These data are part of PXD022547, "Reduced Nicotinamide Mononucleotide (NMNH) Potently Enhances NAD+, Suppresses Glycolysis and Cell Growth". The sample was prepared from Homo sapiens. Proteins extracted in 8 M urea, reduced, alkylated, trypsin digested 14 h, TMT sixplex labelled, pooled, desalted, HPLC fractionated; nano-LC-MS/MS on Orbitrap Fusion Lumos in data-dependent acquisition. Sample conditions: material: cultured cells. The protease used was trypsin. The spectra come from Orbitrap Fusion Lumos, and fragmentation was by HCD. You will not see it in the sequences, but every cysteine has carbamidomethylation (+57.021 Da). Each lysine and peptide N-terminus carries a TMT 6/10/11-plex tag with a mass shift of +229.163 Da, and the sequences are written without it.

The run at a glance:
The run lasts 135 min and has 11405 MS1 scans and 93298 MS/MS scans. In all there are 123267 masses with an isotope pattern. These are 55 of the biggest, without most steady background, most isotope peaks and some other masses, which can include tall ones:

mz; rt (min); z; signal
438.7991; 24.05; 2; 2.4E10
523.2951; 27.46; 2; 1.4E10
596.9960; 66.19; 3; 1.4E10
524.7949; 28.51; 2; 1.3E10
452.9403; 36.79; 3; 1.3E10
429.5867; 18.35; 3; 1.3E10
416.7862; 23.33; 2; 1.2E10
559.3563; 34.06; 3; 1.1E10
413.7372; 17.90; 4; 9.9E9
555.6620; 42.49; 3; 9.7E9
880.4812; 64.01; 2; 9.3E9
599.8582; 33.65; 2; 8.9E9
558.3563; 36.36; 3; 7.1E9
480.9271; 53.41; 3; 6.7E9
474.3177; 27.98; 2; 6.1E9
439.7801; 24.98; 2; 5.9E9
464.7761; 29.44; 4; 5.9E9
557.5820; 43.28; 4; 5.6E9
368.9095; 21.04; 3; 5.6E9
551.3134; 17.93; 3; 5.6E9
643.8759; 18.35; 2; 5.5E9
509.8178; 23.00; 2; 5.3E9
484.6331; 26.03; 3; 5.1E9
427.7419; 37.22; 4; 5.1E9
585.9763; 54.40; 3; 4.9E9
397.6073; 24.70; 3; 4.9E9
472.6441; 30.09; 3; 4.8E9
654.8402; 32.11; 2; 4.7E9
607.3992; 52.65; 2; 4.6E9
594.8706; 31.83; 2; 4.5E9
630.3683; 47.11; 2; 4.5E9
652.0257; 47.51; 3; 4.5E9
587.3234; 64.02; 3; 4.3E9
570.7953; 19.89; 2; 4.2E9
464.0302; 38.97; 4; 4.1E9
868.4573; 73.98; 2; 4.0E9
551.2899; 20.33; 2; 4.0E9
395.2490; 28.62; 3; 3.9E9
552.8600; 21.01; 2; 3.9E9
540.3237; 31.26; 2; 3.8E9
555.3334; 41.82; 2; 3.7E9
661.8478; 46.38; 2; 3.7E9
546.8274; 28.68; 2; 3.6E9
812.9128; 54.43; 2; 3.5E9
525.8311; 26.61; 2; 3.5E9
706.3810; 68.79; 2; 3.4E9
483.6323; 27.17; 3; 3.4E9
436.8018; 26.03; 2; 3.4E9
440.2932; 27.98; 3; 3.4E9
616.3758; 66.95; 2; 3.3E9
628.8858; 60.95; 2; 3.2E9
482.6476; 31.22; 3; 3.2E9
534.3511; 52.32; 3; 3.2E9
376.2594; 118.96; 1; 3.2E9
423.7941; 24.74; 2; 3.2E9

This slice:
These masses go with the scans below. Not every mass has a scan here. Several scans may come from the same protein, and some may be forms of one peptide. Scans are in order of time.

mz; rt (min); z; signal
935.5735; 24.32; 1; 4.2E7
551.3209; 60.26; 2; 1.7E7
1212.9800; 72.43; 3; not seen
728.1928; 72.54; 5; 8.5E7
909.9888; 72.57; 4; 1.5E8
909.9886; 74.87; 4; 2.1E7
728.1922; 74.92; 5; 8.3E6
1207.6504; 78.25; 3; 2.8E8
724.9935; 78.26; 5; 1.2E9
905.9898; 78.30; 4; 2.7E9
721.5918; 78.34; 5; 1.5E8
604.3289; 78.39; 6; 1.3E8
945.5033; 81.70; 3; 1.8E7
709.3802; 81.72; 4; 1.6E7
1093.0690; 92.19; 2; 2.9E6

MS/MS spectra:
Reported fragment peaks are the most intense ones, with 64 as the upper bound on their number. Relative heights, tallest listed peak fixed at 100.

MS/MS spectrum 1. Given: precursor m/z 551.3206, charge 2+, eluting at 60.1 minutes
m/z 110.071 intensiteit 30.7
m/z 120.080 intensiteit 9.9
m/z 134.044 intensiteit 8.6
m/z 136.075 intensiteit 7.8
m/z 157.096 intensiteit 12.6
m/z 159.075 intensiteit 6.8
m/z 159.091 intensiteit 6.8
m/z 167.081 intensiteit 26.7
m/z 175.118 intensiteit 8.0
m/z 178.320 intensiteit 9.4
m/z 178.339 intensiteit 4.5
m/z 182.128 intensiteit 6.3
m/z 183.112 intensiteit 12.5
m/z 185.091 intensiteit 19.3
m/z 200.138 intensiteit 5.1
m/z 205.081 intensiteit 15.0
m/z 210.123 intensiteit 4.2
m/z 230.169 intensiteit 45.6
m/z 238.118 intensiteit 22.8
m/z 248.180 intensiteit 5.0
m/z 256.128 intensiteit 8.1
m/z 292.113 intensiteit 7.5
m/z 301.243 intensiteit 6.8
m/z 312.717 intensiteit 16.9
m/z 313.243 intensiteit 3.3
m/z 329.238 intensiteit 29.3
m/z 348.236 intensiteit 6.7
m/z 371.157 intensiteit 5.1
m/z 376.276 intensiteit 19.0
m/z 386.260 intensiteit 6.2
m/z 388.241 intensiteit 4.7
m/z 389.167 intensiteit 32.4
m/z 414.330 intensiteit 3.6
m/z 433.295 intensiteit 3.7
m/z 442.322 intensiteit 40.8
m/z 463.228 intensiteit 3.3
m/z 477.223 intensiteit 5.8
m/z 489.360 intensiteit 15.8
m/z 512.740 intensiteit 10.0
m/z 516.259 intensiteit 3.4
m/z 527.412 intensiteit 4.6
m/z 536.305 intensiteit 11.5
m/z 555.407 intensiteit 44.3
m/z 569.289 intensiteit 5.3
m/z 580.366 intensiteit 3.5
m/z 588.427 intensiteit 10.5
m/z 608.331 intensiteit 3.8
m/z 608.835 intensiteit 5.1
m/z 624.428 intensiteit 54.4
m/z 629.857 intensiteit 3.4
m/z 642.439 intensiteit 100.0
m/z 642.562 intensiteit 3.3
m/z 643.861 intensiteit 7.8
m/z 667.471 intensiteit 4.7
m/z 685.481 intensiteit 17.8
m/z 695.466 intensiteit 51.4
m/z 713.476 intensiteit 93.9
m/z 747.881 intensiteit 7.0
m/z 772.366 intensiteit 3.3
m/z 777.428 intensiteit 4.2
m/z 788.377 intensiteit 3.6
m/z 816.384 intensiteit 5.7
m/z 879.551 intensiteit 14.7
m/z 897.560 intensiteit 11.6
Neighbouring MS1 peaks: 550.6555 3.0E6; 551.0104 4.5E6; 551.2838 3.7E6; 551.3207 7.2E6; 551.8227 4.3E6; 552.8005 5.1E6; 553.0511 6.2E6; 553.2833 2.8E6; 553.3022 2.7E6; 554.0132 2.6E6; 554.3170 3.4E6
Leading candidate: VIISAPSAD [0.99]
Protein: Glyceraldehyde-3-phosphate dehydrogenase (GAPDH, P04406)
Annotation: {"b4": 642.439, "b5": 713.476, "b4-H2O": 624.428, "b5-H2O": 695.466, "intact tag": 230.169, "b3": 555.407, "b2": 442.322, "y4": 389.167, "b1": 329.238, "internal PS-H2O": 167.081, "internal SAP-H2O": 238.118, "internal PS": 185.091, "a5": 685.481, "y2": 205.081, "b7-H2O": 879.551, "internal PS-CO": 157.096, "b7": 897.560, "y1": 134.044, "internal SAP": 256.128, "y3": 292.113, "a1": 301.243, "internal SA": 159.075, "y4-H2O": 371.157, "a3": 527.412, "a2": 414.330}

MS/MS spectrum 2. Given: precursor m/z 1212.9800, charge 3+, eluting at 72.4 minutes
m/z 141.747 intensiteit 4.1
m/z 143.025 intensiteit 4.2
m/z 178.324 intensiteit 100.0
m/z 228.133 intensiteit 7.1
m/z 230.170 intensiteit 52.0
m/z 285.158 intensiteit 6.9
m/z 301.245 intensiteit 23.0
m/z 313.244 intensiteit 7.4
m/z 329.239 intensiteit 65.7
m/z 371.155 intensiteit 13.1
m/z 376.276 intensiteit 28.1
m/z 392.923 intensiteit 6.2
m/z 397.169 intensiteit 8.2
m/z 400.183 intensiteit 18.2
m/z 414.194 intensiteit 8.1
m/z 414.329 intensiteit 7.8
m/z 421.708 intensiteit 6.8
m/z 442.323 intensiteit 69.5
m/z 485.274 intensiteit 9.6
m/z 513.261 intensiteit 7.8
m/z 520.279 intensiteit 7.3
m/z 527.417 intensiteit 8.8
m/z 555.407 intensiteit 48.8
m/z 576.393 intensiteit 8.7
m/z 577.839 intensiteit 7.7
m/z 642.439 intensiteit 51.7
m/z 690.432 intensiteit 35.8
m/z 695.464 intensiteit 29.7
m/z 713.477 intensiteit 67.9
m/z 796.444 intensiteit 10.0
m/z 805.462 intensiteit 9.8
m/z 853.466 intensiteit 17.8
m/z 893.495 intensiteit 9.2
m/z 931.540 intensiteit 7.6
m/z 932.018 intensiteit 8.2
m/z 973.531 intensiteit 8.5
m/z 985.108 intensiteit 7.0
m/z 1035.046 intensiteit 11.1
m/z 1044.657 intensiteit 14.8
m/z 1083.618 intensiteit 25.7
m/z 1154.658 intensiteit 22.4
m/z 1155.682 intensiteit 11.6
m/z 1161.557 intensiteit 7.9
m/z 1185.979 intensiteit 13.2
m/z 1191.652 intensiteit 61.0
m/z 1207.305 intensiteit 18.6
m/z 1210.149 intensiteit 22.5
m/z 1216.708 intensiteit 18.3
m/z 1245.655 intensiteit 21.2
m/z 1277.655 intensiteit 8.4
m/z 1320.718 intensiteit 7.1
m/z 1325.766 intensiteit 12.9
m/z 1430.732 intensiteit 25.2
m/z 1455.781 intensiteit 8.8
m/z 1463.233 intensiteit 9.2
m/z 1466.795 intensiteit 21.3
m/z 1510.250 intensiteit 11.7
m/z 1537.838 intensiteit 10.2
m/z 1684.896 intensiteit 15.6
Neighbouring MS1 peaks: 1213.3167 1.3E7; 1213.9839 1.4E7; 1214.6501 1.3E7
Relative to scan 1, the neutral mass is about 2535.29 Da heavier. Shared peaks include scan 1's b1, b2, b3, b4 and b5.
Leading candidate: VIISAPSADAPMFVM(+15.99)GVNHEKYDNSLK [0.50]; alternatively VIISAPSADAPM(+15.99)FVMGVNHEKYDNSLK [0.45]
Protein: Glyceraldehyde-3-phosphate dehydrogenase (GAPDH, P04406)
Annotation (best match): {"b2": 442.323, "b5": 713.477, "b1": 329.239, "parent-CH4SO+++": 1191.652, "intact tag": 230.170, "b4": 642.439, "b3": 555.407, "y4": 690.432, "b5-H2O": 695.464, "y1": 376.276, "b9": 1083.618, "a1": 301.245, "b10": 1154.658, "parent-NH3+++": 1207.305, "y10++": 853.466, "internal PSAD": 371.155, "y7": 1325.766, "y9++": 796.444, "y5": 805.462, "a3": 527.417, "y3": 576.393, "y18++": 1277.655, "a2": 414.329}

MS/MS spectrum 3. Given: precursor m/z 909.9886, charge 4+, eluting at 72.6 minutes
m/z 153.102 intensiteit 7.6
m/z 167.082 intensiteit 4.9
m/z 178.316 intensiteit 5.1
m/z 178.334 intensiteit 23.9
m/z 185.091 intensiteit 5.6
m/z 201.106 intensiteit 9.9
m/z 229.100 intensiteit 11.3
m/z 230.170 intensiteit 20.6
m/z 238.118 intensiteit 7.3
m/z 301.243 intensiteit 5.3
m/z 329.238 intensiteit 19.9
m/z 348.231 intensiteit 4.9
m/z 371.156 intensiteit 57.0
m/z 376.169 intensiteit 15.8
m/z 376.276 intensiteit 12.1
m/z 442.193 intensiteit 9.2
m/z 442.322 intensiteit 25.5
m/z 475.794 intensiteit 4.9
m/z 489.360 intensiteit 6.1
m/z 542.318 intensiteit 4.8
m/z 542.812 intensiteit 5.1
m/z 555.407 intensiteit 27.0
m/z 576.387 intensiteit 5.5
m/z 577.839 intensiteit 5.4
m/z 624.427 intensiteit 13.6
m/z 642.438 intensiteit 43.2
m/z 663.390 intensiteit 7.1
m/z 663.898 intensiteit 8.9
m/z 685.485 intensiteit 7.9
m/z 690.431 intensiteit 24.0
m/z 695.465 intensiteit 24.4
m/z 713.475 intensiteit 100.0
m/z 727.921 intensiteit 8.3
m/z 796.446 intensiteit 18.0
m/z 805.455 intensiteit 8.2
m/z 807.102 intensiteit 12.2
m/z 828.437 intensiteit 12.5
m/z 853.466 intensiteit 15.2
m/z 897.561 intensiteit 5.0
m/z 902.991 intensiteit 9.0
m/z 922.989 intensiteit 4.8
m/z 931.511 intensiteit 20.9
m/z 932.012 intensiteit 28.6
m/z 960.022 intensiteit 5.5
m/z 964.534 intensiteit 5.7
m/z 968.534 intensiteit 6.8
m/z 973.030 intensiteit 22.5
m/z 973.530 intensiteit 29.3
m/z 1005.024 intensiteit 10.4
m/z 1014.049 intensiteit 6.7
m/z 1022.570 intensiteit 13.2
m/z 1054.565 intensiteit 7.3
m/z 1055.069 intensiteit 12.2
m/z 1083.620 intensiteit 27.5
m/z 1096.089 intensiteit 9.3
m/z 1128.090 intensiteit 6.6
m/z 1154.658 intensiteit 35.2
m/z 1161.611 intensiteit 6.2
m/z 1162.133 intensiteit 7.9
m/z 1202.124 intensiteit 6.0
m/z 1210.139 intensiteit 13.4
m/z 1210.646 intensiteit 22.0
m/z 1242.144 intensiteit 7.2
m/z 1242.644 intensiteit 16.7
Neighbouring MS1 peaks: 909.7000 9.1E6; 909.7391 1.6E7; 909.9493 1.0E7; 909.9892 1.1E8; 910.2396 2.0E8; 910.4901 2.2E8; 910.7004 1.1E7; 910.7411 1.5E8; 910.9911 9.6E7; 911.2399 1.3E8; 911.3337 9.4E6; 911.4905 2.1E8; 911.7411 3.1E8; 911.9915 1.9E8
Against scan 1, this peptide measures about 2535.30 Da heavier. Shared peaks include that scan's b1, b2, b3, b4, b5 and b7.
Leading candidate: VIISAPSADAPMFVM(+15.99)GVNHEKYDNSLK [0.98]
Protein: Glyceraldehyde-3-phosphate dehydrogenase (GAPDH, P04406)
Annotation: {"b5": 713.475, "internal PSAD": 371.156, "b4": 642.438, "b10": 1154.658, "y13-CH4SO++ isotope": 973.530, "y12++ isotope": 932.012, "b9": 1083.620, "b3": 555.407, "b2": 442.322, "b5-H2O": 695.465, "y4": 690.431, "y13-CH4SO++": 973.030, "y17-CH4SO++ isotope": 1210.646, "y12++": 931.511, "intact tag": 230.170, "b1": 329.238, "y9++": 796.446, "y17++ isotope": 1242.644, "internal PMF": 376.169, "y10++": 853.466, "b4-H2O": 624.427, "y17-CH4SO++": 1210.139, "y14-CH4SO++": 1022.570, "y17+++": 828.437, "y14++ isotope": 1055.069, "y1": 376.276, "internal PM": 229.100, "y13++": 1005.024, "internal PM-CO": 201.106, "internal PSADA": 442.193, "y11++": 902.991, "y7++ isotope": 663.898, "y8++": 727.921, "y5": 805.455, "a5": 685.485, "y14++": 1054.565, "y17++": 1242.144, "y7++": 663.390, "y6": 968.534, "y15++": 1128.090, "y2": 489.360, "internal PS": 185.091, "y3": 576.387, "a1": 301.243, "b7": 897.561, "internal PS-H2O": 167.082, "y12-NH3++": 922.989}

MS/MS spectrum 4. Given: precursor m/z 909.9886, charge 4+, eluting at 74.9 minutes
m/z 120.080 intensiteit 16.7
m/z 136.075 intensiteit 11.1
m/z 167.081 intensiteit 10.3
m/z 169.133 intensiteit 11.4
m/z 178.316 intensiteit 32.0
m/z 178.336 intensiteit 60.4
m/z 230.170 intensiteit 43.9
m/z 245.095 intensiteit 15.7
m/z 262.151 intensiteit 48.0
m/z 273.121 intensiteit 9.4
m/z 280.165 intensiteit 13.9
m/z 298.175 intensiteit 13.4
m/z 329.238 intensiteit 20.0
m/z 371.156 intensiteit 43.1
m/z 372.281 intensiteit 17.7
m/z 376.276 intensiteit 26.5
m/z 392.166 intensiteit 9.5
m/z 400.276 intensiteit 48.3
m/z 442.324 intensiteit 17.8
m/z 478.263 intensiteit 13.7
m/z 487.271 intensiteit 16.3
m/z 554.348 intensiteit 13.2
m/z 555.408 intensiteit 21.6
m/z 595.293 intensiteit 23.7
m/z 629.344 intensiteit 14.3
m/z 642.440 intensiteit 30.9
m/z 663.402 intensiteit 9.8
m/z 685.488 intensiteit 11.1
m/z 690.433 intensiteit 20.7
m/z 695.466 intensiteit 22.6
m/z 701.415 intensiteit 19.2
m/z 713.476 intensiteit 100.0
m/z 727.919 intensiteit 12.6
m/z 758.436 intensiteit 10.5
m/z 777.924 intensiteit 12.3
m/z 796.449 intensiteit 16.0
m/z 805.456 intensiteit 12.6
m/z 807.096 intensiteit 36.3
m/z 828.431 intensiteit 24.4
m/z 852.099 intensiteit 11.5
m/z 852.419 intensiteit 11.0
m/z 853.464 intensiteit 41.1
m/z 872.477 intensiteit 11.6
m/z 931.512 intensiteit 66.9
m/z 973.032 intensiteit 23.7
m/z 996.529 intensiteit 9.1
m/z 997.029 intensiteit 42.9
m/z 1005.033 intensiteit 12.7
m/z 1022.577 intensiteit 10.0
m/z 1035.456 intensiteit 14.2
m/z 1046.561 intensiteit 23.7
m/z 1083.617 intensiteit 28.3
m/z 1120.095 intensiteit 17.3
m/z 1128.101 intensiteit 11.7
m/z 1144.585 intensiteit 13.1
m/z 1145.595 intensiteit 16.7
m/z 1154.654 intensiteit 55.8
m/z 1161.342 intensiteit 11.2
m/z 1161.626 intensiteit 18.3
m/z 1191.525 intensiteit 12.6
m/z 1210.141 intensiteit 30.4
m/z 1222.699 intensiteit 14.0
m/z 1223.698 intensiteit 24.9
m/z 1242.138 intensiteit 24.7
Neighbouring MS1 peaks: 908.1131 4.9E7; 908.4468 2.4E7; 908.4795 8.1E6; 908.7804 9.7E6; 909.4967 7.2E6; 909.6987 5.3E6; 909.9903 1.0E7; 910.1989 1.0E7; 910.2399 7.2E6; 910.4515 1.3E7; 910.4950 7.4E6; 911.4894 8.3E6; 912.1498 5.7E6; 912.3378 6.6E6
Same precursor as scan 3, but 2 min later. A modification may sit on another residue here, which would move the fragments between the two sites. The peaks in common include scan 3's y5, y7++, y8++, y9++, y10++, y12++, y17++ and y17+++.
Leading candidate: VIISAPSADAPM(+15.99)FVMGVNHEKYDNSLK [0.90]; alternatively VIISAPSADAPMFVM(+15.99)GVNHEKYDNSLK [0.05]
Protein: Glyceraldehyde-3-phosphate dehydrogenase (GAPDH, P04406)
Annotation (best match): {"b5": 713.476, "y12++": 931.512, "b10": 1154.654, "intact tag": 230.170, "internal PSAD": 371.156, "y13++": 997.029, "y10++": 853.464, "b4": 642.440, "y17-CH4SO++": 1210.141, "b9": 1083.617, "y1": 376.276, "y17++": 1242.138, "y17+++": 828.431, "y14++": 1046.561, "b5-H2O": 695.466, "b3": 555.408, "y4": 690.433, "b1": 329.238, "b2": 442.324, "y15++": 1120.095, "imm F": 120.080, "y9++": 796.449, "internal PM(+15.99)": 245.095, "y5": 805.456, "y8++": 727.919, "y18+++": 852.099, "imm Y": 136.075, "y7++": 663.402, "internal PM(+15.99)F": 392.166}

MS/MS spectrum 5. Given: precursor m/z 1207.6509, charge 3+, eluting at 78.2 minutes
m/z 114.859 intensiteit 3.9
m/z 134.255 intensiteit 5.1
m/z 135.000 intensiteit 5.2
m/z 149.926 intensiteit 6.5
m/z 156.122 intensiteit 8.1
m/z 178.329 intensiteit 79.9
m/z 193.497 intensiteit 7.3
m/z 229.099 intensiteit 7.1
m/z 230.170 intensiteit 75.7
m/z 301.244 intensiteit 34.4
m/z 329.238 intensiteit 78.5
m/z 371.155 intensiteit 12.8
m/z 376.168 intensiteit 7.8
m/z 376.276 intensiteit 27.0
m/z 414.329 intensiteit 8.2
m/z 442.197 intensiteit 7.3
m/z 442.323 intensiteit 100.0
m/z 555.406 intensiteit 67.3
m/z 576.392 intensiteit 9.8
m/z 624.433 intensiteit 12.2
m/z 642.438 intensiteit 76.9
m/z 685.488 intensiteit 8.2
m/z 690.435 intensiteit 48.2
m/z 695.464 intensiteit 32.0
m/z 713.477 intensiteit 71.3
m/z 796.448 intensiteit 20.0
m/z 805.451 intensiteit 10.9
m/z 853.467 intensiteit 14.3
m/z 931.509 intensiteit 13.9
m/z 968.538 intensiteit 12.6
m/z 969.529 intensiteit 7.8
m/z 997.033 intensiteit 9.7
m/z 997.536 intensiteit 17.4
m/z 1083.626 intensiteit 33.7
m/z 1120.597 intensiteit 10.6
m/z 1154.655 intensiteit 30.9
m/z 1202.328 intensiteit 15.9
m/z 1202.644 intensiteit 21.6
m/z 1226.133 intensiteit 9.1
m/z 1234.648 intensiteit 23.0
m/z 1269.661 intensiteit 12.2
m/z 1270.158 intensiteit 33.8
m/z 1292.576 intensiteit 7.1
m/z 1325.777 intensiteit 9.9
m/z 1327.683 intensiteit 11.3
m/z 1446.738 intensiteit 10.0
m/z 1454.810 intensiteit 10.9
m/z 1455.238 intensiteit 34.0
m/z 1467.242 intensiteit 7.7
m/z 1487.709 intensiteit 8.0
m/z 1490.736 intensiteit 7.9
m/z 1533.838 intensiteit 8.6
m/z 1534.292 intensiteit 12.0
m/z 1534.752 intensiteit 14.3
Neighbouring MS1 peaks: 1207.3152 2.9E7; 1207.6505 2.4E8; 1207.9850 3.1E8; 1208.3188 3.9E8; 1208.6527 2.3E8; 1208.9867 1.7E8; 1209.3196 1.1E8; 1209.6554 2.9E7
Against scan 3, this peptide measures about 15.99 Da lighter. The peaks in common include scan 3's b9, b10, y1, y3, y4, y9++, y10++ and y12++. Shifted by that mass, divided by the ion's charge: that scan's y13++ to 997.033.
Leading candidate: VIISAPSADAPMFVMGVNHEKYDNSLK [0.99]
Protein: Glyceraldehyde-3-phosphate dehydrogenase (GAPDH, P04406)
Annotation: {"b2": 442.323, "b1": 329.238, "b4": 642.438, "intact tag": 230.170, "b5": 713.477, "b3": 555.406, "y4": 690.435, "a1": 301.244, "y18++ isotope": 1270.158, "b9": 1083.626, "b5-H2O": 695.464, "b10": 1154.655, "y1": 376.276, "y9++": 796.448, "y13++ isotope": 997.536, "y10++": 853.467, "y12++": 931.509, "internal PSAD": 371.155, "b4-H2O": 624.433, "y18++": 1269.661, "y7": 1325.777, "y3": 576.392, "y13++": 997.033, "a2": 414.329, "internal PMF": 376.168, "internal PSADA": 442.197, "internal PM": 229.099}

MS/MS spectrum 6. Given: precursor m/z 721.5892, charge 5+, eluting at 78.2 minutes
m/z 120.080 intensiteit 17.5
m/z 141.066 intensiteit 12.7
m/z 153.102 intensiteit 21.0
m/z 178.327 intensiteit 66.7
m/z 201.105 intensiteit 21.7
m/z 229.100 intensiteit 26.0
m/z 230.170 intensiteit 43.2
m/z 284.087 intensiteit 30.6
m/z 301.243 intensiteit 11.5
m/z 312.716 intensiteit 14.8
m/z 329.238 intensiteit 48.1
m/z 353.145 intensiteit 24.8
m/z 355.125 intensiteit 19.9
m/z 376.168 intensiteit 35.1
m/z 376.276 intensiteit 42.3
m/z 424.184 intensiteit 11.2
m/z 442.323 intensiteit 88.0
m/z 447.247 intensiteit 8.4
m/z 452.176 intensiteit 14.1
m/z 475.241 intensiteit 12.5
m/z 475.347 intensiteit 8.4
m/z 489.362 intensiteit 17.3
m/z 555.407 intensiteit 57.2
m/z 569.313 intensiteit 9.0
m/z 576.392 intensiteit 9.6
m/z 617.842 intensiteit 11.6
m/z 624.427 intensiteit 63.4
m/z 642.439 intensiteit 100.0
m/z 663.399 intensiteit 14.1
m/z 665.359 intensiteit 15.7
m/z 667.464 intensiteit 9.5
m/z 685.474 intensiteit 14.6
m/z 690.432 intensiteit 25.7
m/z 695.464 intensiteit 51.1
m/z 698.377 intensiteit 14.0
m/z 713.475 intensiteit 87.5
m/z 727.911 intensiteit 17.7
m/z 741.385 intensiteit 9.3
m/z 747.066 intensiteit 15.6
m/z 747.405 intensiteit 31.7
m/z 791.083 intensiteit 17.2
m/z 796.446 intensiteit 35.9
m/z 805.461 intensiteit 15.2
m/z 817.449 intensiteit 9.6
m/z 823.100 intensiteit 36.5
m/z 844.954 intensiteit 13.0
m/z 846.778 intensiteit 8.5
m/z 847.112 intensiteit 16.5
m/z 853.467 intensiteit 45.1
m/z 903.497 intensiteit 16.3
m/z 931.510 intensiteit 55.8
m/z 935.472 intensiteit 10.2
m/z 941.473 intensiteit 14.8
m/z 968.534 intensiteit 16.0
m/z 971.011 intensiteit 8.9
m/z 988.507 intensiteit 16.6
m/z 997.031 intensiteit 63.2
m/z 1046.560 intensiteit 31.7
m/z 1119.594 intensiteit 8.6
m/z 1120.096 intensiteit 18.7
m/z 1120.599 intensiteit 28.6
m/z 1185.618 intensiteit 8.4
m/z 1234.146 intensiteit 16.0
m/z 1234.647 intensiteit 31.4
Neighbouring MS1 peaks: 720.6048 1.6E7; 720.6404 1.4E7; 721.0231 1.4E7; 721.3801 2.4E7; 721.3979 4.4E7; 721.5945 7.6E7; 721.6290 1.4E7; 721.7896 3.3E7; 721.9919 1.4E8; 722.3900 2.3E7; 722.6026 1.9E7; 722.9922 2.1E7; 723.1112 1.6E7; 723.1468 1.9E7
Leading candidate: unidentified

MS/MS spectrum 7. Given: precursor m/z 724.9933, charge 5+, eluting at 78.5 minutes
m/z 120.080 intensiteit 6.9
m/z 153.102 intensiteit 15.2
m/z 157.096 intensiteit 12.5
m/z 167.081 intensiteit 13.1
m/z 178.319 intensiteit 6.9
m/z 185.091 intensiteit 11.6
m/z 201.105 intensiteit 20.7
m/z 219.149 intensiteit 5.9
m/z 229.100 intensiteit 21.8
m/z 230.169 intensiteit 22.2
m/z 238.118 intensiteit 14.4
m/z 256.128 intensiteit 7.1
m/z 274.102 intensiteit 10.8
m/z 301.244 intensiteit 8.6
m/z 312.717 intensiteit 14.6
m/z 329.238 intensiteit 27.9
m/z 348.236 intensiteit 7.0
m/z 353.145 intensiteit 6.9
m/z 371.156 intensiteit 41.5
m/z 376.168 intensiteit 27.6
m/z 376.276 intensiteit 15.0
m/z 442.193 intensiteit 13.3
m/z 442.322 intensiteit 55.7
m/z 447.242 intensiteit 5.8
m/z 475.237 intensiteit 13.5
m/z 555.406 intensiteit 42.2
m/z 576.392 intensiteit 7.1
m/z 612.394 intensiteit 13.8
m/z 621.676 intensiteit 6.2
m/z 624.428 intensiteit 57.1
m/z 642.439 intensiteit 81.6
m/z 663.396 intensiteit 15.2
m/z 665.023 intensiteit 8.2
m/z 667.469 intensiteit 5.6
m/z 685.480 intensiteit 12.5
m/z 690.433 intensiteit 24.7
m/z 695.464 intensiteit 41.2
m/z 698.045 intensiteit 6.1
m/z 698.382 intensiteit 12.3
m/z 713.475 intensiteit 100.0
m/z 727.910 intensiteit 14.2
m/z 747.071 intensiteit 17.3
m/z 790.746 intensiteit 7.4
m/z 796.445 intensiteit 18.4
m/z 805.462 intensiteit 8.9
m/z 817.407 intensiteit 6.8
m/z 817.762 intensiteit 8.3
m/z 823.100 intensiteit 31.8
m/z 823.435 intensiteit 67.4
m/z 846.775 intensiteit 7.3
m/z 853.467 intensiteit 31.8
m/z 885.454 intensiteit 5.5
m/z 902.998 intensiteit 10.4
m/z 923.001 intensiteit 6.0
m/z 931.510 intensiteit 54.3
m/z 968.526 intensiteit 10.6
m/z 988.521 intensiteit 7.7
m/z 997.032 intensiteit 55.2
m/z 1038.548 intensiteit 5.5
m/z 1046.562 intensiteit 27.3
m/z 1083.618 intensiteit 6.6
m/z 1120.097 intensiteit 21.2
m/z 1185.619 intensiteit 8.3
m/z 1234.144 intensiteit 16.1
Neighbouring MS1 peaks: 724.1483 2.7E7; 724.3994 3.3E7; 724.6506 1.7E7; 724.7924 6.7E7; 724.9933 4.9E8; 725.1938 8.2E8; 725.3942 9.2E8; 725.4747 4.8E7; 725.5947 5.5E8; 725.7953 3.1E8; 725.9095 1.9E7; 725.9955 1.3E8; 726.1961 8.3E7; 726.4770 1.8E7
Same neutral mass as scan 5, in a different charge state and at about the same time. Shared peaks include scan 5's b9, y1, y3, y4, y9++, y10++, y12++ and y13++.
Leading candidate: VIISAPSADAPMFVMGVNHEKYDNSLK [0.99]
Protein: Glyceraldehyde-3-phosphate dehydrogenase (GAPDH, P04406)
Annotation: {"b5": 713.475, "b4": 642.439, "y17+++ isotope": 823.435, "b4-H2O": 624.428, "b2": 442.322, "y13++": 997.032, "y12++": 931.510, "b3": 555.406, "internal PSAD": 371.156, "b5-H2O": 695.464, "y17+++": 823.100, "y10++": 853.467, "b1": 329.238, "internal PMF": 376.168, "y14++": 1046.562, "y4": 690.433, "intact tag": 230.169, "internal PM": 229.100, "y15++": 1120.097, "internal PM-CO": 201.105, "y9++": 796.445, "y15+++": 747.071, "y17++": 1234.144, "y7++": 663.396, "y1": 376.276, "internal SAP-H2O": 238.118, "y8++": 727.910, "internal PMFV": 475.237, "internal PSADA": 442.193, "internal PS-H2O": 167.081, "a5": 685.480, "internal GV": 157.096, "y14+++ isotope": 698.382, "internal PS": 185.091, "internal SAD": 274.102, "y6": 968.526, "y11++": 902.998, "y5": 805.462, "a1": 301.244, "y16++": 1185.619, "y13+++": 665.023, "y13-NH3++": 988.521, "y16+++": 790.746, "y18+++": 846.775, "y3": 576.392, "internal SAP": 256.128, "imm F": 120.080, "b9": 1083.618, "y14+++": 698.045, "y12-NH3++": 923.001}

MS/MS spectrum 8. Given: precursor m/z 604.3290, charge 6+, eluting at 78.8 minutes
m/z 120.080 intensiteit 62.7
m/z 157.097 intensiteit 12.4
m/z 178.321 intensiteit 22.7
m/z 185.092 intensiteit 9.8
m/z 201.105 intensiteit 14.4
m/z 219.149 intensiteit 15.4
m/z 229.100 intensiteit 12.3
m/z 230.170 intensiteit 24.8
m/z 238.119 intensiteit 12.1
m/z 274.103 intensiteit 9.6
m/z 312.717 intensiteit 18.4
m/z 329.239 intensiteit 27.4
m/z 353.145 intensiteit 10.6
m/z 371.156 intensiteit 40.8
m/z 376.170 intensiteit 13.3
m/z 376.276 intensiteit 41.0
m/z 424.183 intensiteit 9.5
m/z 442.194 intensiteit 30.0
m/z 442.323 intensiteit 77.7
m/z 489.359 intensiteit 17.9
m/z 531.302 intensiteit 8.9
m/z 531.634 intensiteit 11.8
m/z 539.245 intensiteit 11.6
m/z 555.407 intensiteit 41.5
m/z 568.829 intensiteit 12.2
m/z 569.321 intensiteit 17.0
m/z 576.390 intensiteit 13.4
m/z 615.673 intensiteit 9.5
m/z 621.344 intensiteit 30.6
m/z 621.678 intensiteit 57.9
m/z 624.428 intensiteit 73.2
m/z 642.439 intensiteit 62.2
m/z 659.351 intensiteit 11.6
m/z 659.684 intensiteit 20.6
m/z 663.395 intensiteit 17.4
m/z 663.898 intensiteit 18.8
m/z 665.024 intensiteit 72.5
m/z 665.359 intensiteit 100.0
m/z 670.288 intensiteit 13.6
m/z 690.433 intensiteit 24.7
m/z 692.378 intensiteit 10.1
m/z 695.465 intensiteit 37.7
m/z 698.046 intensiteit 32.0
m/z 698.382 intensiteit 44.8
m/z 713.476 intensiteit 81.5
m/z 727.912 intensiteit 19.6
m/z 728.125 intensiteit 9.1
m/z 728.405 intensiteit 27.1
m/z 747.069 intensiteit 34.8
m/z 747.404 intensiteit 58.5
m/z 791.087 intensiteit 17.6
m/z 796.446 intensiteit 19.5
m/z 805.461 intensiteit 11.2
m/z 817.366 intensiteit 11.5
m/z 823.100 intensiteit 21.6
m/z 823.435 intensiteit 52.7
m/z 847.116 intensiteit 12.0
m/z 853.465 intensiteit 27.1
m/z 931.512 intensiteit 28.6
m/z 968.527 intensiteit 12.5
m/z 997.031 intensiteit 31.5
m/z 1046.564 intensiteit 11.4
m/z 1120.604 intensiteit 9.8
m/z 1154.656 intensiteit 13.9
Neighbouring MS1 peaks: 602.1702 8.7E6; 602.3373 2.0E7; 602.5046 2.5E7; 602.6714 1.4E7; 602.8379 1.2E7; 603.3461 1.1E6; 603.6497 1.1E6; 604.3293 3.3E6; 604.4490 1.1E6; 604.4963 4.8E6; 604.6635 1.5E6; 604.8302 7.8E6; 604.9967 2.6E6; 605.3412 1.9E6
The same neutral mass as scan 7, at another charge and at about the same time. Recurring here: that scan's y10++, y12++, y13++, y13+++, y14++, y14+++, y15+++ and y17+++.
Leading candidate: VIISAPSADAPMFVMGVNHEKYDNSLK [0.99]
Protein: Glyceraldehyde-3-phosphate dehydrogenase (GAPDH, P04406)
Annotation: {"y13+++ isotope": 665.359, "b5": 713.476, "b2": 442.323, "b4-H2O": 624.428, "y13+++": 665.024, "imm F": 120.080, "b4": 642.439, "y15+++ isotope": 747.404, "y12+++ isotope": 621.678, "y17+++ isotope": 823.435, "y14+++ isotope": 698.382, "b3": 555.407, "y1": 376.276, "internal PSAD": 371.156, "b5-H2O": 695.465, "y15+++": 747.069, "y14+++": 698.046, "y13++": 997.031, "y12+++": 621.344, "internal PSADA": 442.194, "y12++": 931.512, "b1": 329.239, "y10++": 853.465, "intact tag": 230.170, "y4": 690.433, "y17+++": 823.100, "y8++": 727.912, "y9++": 796.446, "y7++ isotope": 663.898, "y2": 489.359, "y7++": 663.395, "internal PM-CO": 201.105, "b10": 1154.656, "y3": 576.390, "internal PMF": 376.170, "y6": 968.527, "internal GV": 157.097, "internal PM": 229.100, "y9+++ isotope": 531.634, "internal PSADAP": 539.245, "y14++": 1046.564, "y5": 805.461, "internal PS": 185.092, "internal SAD": 274.103, "y9+++": 531.302}

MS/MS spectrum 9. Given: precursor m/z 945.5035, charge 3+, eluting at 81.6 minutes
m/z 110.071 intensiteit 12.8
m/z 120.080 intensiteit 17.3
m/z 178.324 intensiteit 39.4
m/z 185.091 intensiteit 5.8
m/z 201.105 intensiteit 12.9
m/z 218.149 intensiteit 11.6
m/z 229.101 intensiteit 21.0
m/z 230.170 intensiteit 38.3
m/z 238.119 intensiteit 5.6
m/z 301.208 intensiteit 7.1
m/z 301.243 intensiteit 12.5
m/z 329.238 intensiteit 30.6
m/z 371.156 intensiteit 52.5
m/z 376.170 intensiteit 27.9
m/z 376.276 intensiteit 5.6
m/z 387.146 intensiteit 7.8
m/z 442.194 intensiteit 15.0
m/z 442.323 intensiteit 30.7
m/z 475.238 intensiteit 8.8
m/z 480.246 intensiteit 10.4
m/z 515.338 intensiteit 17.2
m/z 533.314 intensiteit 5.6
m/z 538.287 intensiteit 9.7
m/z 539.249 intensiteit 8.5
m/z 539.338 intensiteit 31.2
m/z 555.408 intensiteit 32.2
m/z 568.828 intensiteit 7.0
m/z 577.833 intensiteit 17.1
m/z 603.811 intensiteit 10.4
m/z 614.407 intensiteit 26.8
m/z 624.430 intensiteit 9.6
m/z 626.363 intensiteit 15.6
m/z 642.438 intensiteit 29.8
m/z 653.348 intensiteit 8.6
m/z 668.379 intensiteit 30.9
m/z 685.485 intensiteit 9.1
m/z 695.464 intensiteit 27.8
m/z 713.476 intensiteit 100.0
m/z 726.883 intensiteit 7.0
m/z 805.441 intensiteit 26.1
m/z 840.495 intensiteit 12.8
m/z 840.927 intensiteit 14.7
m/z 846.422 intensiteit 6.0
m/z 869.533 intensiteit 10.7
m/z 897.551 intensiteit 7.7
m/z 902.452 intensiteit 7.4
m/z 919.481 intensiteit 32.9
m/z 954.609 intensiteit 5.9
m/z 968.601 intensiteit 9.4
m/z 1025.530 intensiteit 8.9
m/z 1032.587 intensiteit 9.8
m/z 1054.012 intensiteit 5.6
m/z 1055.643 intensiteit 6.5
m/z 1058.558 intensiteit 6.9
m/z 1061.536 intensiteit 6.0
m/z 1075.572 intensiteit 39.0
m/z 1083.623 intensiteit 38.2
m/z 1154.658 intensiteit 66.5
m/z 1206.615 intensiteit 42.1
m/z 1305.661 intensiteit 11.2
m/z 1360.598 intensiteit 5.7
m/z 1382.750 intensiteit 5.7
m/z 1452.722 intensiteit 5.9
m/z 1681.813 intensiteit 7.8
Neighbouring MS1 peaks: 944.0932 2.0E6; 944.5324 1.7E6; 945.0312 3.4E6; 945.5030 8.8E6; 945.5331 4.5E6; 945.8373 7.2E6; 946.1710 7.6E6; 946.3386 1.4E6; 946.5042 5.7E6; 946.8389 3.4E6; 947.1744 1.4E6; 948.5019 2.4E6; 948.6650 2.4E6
Against scan 7, this peptide measures about 786.44 Da lighter. Shared peaks include scan 7's b1, b2, b3, b4, b5 and b9. Shifted by that mass, divided by the ion's charge: scan 7's y12++ to 538.287 (y7++ here), y13++ to 603.811 (y8++ here), y14++ to 653.348 (y9++ here), y15++ to 726.883 (y10++ here), y17++ to 840.927 (y12++ here).
Leading candidate: VIISAPSADAPMFVMGVNHEKY [0.99]
Protein: Glyceraldehyde-3-phosphate dehydrogenase (GAPDH, P04406)
Annotation: {"b5": 713.476, "b10": 1154.658, "internal PSAD": 371.156, "y8": 1206.615, "y7": 1075.572, "intact tag": 230.170, "b9": 1083.623, "y5": 919.481, "b3": 555.408, "y2": 539.338, "y3": 668.379, "b2": 442.323, "b1": 329.238, "b4": 642.438, "internal PMF": 376.170, "b5-H2O": 695.464, "y4": 805.441, "internal PM": 229.101, "imm F": 120.080, "internal PSADA": 442.194, "y12++": 840.927, "internal PM-CO": 201.105, "imm H": 110.071, "a1": 301.243, "y8++": 603.811, "y7++": 538.287, "b4-H2O": 624.430, "b8": 968.601, "a5": 685.485, "internal PMFV": 475.238, "y9++": 653.348, "internal PSADAP": 539.249, "b7": 897.551, "y5-NH3": 902.452, "y10++": 726.883, "y7-NH3": 1058.558, "internal PS": 185.091, "b12": 1382.750}

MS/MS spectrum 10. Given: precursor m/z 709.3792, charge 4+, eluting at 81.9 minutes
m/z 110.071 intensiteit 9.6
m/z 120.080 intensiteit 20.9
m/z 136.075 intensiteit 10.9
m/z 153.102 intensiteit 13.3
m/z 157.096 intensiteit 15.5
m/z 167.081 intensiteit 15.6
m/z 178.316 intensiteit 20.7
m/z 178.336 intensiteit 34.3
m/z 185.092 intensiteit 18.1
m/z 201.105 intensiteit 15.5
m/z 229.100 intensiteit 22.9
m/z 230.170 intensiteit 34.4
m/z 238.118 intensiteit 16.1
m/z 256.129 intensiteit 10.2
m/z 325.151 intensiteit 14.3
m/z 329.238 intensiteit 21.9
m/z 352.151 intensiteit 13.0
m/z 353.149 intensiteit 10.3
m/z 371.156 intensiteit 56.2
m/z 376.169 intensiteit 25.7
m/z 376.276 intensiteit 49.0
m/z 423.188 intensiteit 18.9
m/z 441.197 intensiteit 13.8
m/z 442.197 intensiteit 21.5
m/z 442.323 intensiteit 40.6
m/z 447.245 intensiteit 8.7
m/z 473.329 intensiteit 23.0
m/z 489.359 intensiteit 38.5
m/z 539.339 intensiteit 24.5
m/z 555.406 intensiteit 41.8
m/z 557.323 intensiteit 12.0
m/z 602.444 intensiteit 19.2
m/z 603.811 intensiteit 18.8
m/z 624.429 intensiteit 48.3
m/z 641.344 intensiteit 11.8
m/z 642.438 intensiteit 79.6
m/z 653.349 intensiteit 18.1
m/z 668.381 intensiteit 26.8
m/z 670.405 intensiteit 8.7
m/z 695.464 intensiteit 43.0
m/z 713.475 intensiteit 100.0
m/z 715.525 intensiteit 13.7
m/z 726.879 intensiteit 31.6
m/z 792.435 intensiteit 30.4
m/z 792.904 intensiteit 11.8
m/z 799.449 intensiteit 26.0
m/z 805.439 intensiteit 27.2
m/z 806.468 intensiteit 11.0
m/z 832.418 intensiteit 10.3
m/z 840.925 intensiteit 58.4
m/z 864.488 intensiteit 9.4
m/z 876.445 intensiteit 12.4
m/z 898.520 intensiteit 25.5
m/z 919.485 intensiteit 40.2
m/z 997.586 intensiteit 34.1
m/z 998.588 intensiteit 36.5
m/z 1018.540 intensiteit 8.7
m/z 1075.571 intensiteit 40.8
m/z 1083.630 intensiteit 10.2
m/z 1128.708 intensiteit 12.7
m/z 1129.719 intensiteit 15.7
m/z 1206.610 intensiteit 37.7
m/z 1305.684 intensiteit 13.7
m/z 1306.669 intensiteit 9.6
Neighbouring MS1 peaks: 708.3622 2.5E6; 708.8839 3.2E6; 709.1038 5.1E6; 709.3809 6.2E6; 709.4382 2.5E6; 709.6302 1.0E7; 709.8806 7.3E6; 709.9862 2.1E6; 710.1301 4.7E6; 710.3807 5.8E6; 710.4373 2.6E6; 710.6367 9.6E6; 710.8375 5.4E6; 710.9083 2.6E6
Same neutral mass as scan 9, at another charge and at about the same time. Shared peaks include that scan's y4, y5, y7, y8, y8++, y9++, y10++ and y12++.
Leading candidate: VIISAPSADAPMFVMGVNHEKY [0.99]
Protein: Glyceraldehyde-3-phosphate dehydrogenase (GAPDH, P04406)
Annotation: {"b5": 713.475, "b4": 642.438, "y12++": 840.925, "internal PSAD": 371.156, "b4-H2O": 624.429, "b5-H2O": 695.464, "b3": 555.406, "y7": 1075.571, "b2": 442.323, "y5": 919.485, "y8": 1206.610, "intact tag": 230.170, "y10++": 726.879, "y4": 805.439, "y3": 668.381, "internal PMF": 376.169, "y2": 539.339, "internal PM": 229.100, "b1": 329.238, "imm F": 120.080, "y8++": 603.811, "y9++": 653.349, "internal PS": 185.092, "internal SAP-H2O": 238.118, "internal PS-H2O": 167.081, "internal PM-CO": 201.105, "internal GV": 157.096, "y9": 1305.684, "y13++": 876.445, "imm Y": 136.075, "y12-NH3++": 832.418, "b9": 1083.630, "internal SAP": 256.129, "imm H": 110.071}

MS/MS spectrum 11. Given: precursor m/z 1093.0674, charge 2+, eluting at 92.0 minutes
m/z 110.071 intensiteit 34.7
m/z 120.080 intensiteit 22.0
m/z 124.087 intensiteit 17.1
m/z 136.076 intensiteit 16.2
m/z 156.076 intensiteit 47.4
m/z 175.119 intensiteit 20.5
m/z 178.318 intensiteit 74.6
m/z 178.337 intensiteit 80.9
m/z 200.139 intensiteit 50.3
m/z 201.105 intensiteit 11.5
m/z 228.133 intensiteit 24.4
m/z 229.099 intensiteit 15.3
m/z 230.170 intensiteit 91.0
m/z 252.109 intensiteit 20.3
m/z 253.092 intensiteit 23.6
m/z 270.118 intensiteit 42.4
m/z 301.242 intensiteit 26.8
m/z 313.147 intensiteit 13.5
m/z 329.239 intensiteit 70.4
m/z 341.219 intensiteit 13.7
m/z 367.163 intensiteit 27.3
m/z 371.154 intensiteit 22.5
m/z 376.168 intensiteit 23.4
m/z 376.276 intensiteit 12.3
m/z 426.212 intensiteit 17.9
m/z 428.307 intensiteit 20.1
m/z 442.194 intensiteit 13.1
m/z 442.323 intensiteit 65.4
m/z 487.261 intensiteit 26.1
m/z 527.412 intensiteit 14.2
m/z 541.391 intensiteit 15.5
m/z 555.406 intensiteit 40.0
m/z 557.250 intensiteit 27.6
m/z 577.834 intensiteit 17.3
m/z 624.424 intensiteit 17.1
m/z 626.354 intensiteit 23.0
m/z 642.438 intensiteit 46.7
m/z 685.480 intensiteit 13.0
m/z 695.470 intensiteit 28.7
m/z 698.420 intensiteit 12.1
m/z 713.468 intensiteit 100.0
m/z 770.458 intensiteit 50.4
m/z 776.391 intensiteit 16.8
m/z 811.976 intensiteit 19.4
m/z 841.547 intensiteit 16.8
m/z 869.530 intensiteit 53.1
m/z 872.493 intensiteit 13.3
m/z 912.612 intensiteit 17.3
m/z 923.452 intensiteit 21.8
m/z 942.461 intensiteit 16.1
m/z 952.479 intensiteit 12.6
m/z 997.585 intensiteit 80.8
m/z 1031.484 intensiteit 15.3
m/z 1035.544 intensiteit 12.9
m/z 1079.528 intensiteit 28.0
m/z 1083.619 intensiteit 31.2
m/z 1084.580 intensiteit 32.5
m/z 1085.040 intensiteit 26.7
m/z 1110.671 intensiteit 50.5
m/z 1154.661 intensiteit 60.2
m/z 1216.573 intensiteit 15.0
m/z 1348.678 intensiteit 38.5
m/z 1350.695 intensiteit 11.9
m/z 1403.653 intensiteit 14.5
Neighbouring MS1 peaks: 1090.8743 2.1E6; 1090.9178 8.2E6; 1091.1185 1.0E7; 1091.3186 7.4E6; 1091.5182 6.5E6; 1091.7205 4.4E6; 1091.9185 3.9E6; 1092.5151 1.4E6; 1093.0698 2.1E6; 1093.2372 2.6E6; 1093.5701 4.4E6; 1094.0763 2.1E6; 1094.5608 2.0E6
Against scan 10, the neutral mass is about 649.37 Da lighter. The peaks in common include that scan's b1, b2, b3, b4, b5 and b9. Shifted by that mass: scan 10's y4 to 156.076 (y1 here), y5 to 270.118 (y2 here), y7 to 426.212 (y4 here), y8 to 557.250 (y5 here).
Leading candidate: VIISAPSADAPMFVMGVNH [0.99]
Protein: Glyceraldehyde-3-phosphate dehydrogenase (GAPDH, P04406)
Annotation: {"b5": 713.468, "intact tag": 230.170, "b1": 329.239, "b2": 442.323, "b10": 1154.661, "y1": 156.076, "b4": 642.438, "y2": 270.118, "b3": 555.406, "imm H": 110.071, "b9": 1083.619, "b5-H2O": 695.470, "y5": 557.250, "a1": 301.242, "y2-NH3": 253.092, "internal PMF": 376.168, "internal PSAD": 371.154, "imm F": 120.080, "y2-H2O": 252.109, "y4": 426.212, "b4-H2O": 624.424, "y9": 1031.484, "a3": 527.412, "internal PSADA": 442.194, "a5": 685.480}

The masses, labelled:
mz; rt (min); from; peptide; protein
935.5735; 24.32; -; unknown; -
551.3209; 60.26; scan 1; VIISAPSAD; GAPDH
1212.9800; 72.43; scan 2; VIISAPSADAPMFVM(+15.99)GVNHEKYDNSLK (site uncertain); GAPDH
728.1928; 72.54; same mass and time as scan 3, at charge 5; VIISAPSADAPMFVM(+15.99)GVNHEKYDNSLK; GAPDH
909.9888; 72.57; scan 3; VIISAPSADAPMFVM(+15.99)GVNHEKYDNSLK; GAPDH
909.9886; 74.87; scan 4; VIISAPSADAPM(+15.99)FVMGVNHEKYDNSLK (site uncertain); GAPDH
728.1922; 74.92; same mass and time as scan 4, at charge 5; VIISAPSADAPM(+15.99)FVMGVNHEKYDNSLK (site uncertain); GAPDH
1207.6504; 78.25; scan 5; VIISAPSADAPMFVMGVNHEKYDNSLK; GAPDH
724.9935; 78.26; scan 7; VIISAPSADAPMFVMGVNHEKYDNSLK; GAPDH
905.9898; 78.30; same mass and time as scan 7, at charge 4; VIISAPSADAPMFVMGVNHEKYDNSLK; GAPDH
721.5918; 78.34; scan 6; unknown; -
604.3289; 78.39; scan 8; VIISAPSADAPMFVMGVNHEKYDNSLK; GAPDH
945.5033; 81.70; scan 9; VIISAPSADAPMFVMGVNHEKY; GAPDH
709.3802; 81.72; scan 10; VIISAPSADAPMFVMGVNHEKY; GAPDH
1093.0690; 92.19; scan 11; VIISAPSADAPMFVMGVNH; GAPDH

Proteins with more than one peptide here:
- Scans 1, 2, 3, 4, 5, 7, 8, 9, 10 and 11: 4 peptides of Glyceraldehyde-3-phosphate dehydrogenase (GAPDH, P04406). These scans cover residues 119-145 of its 335 residues.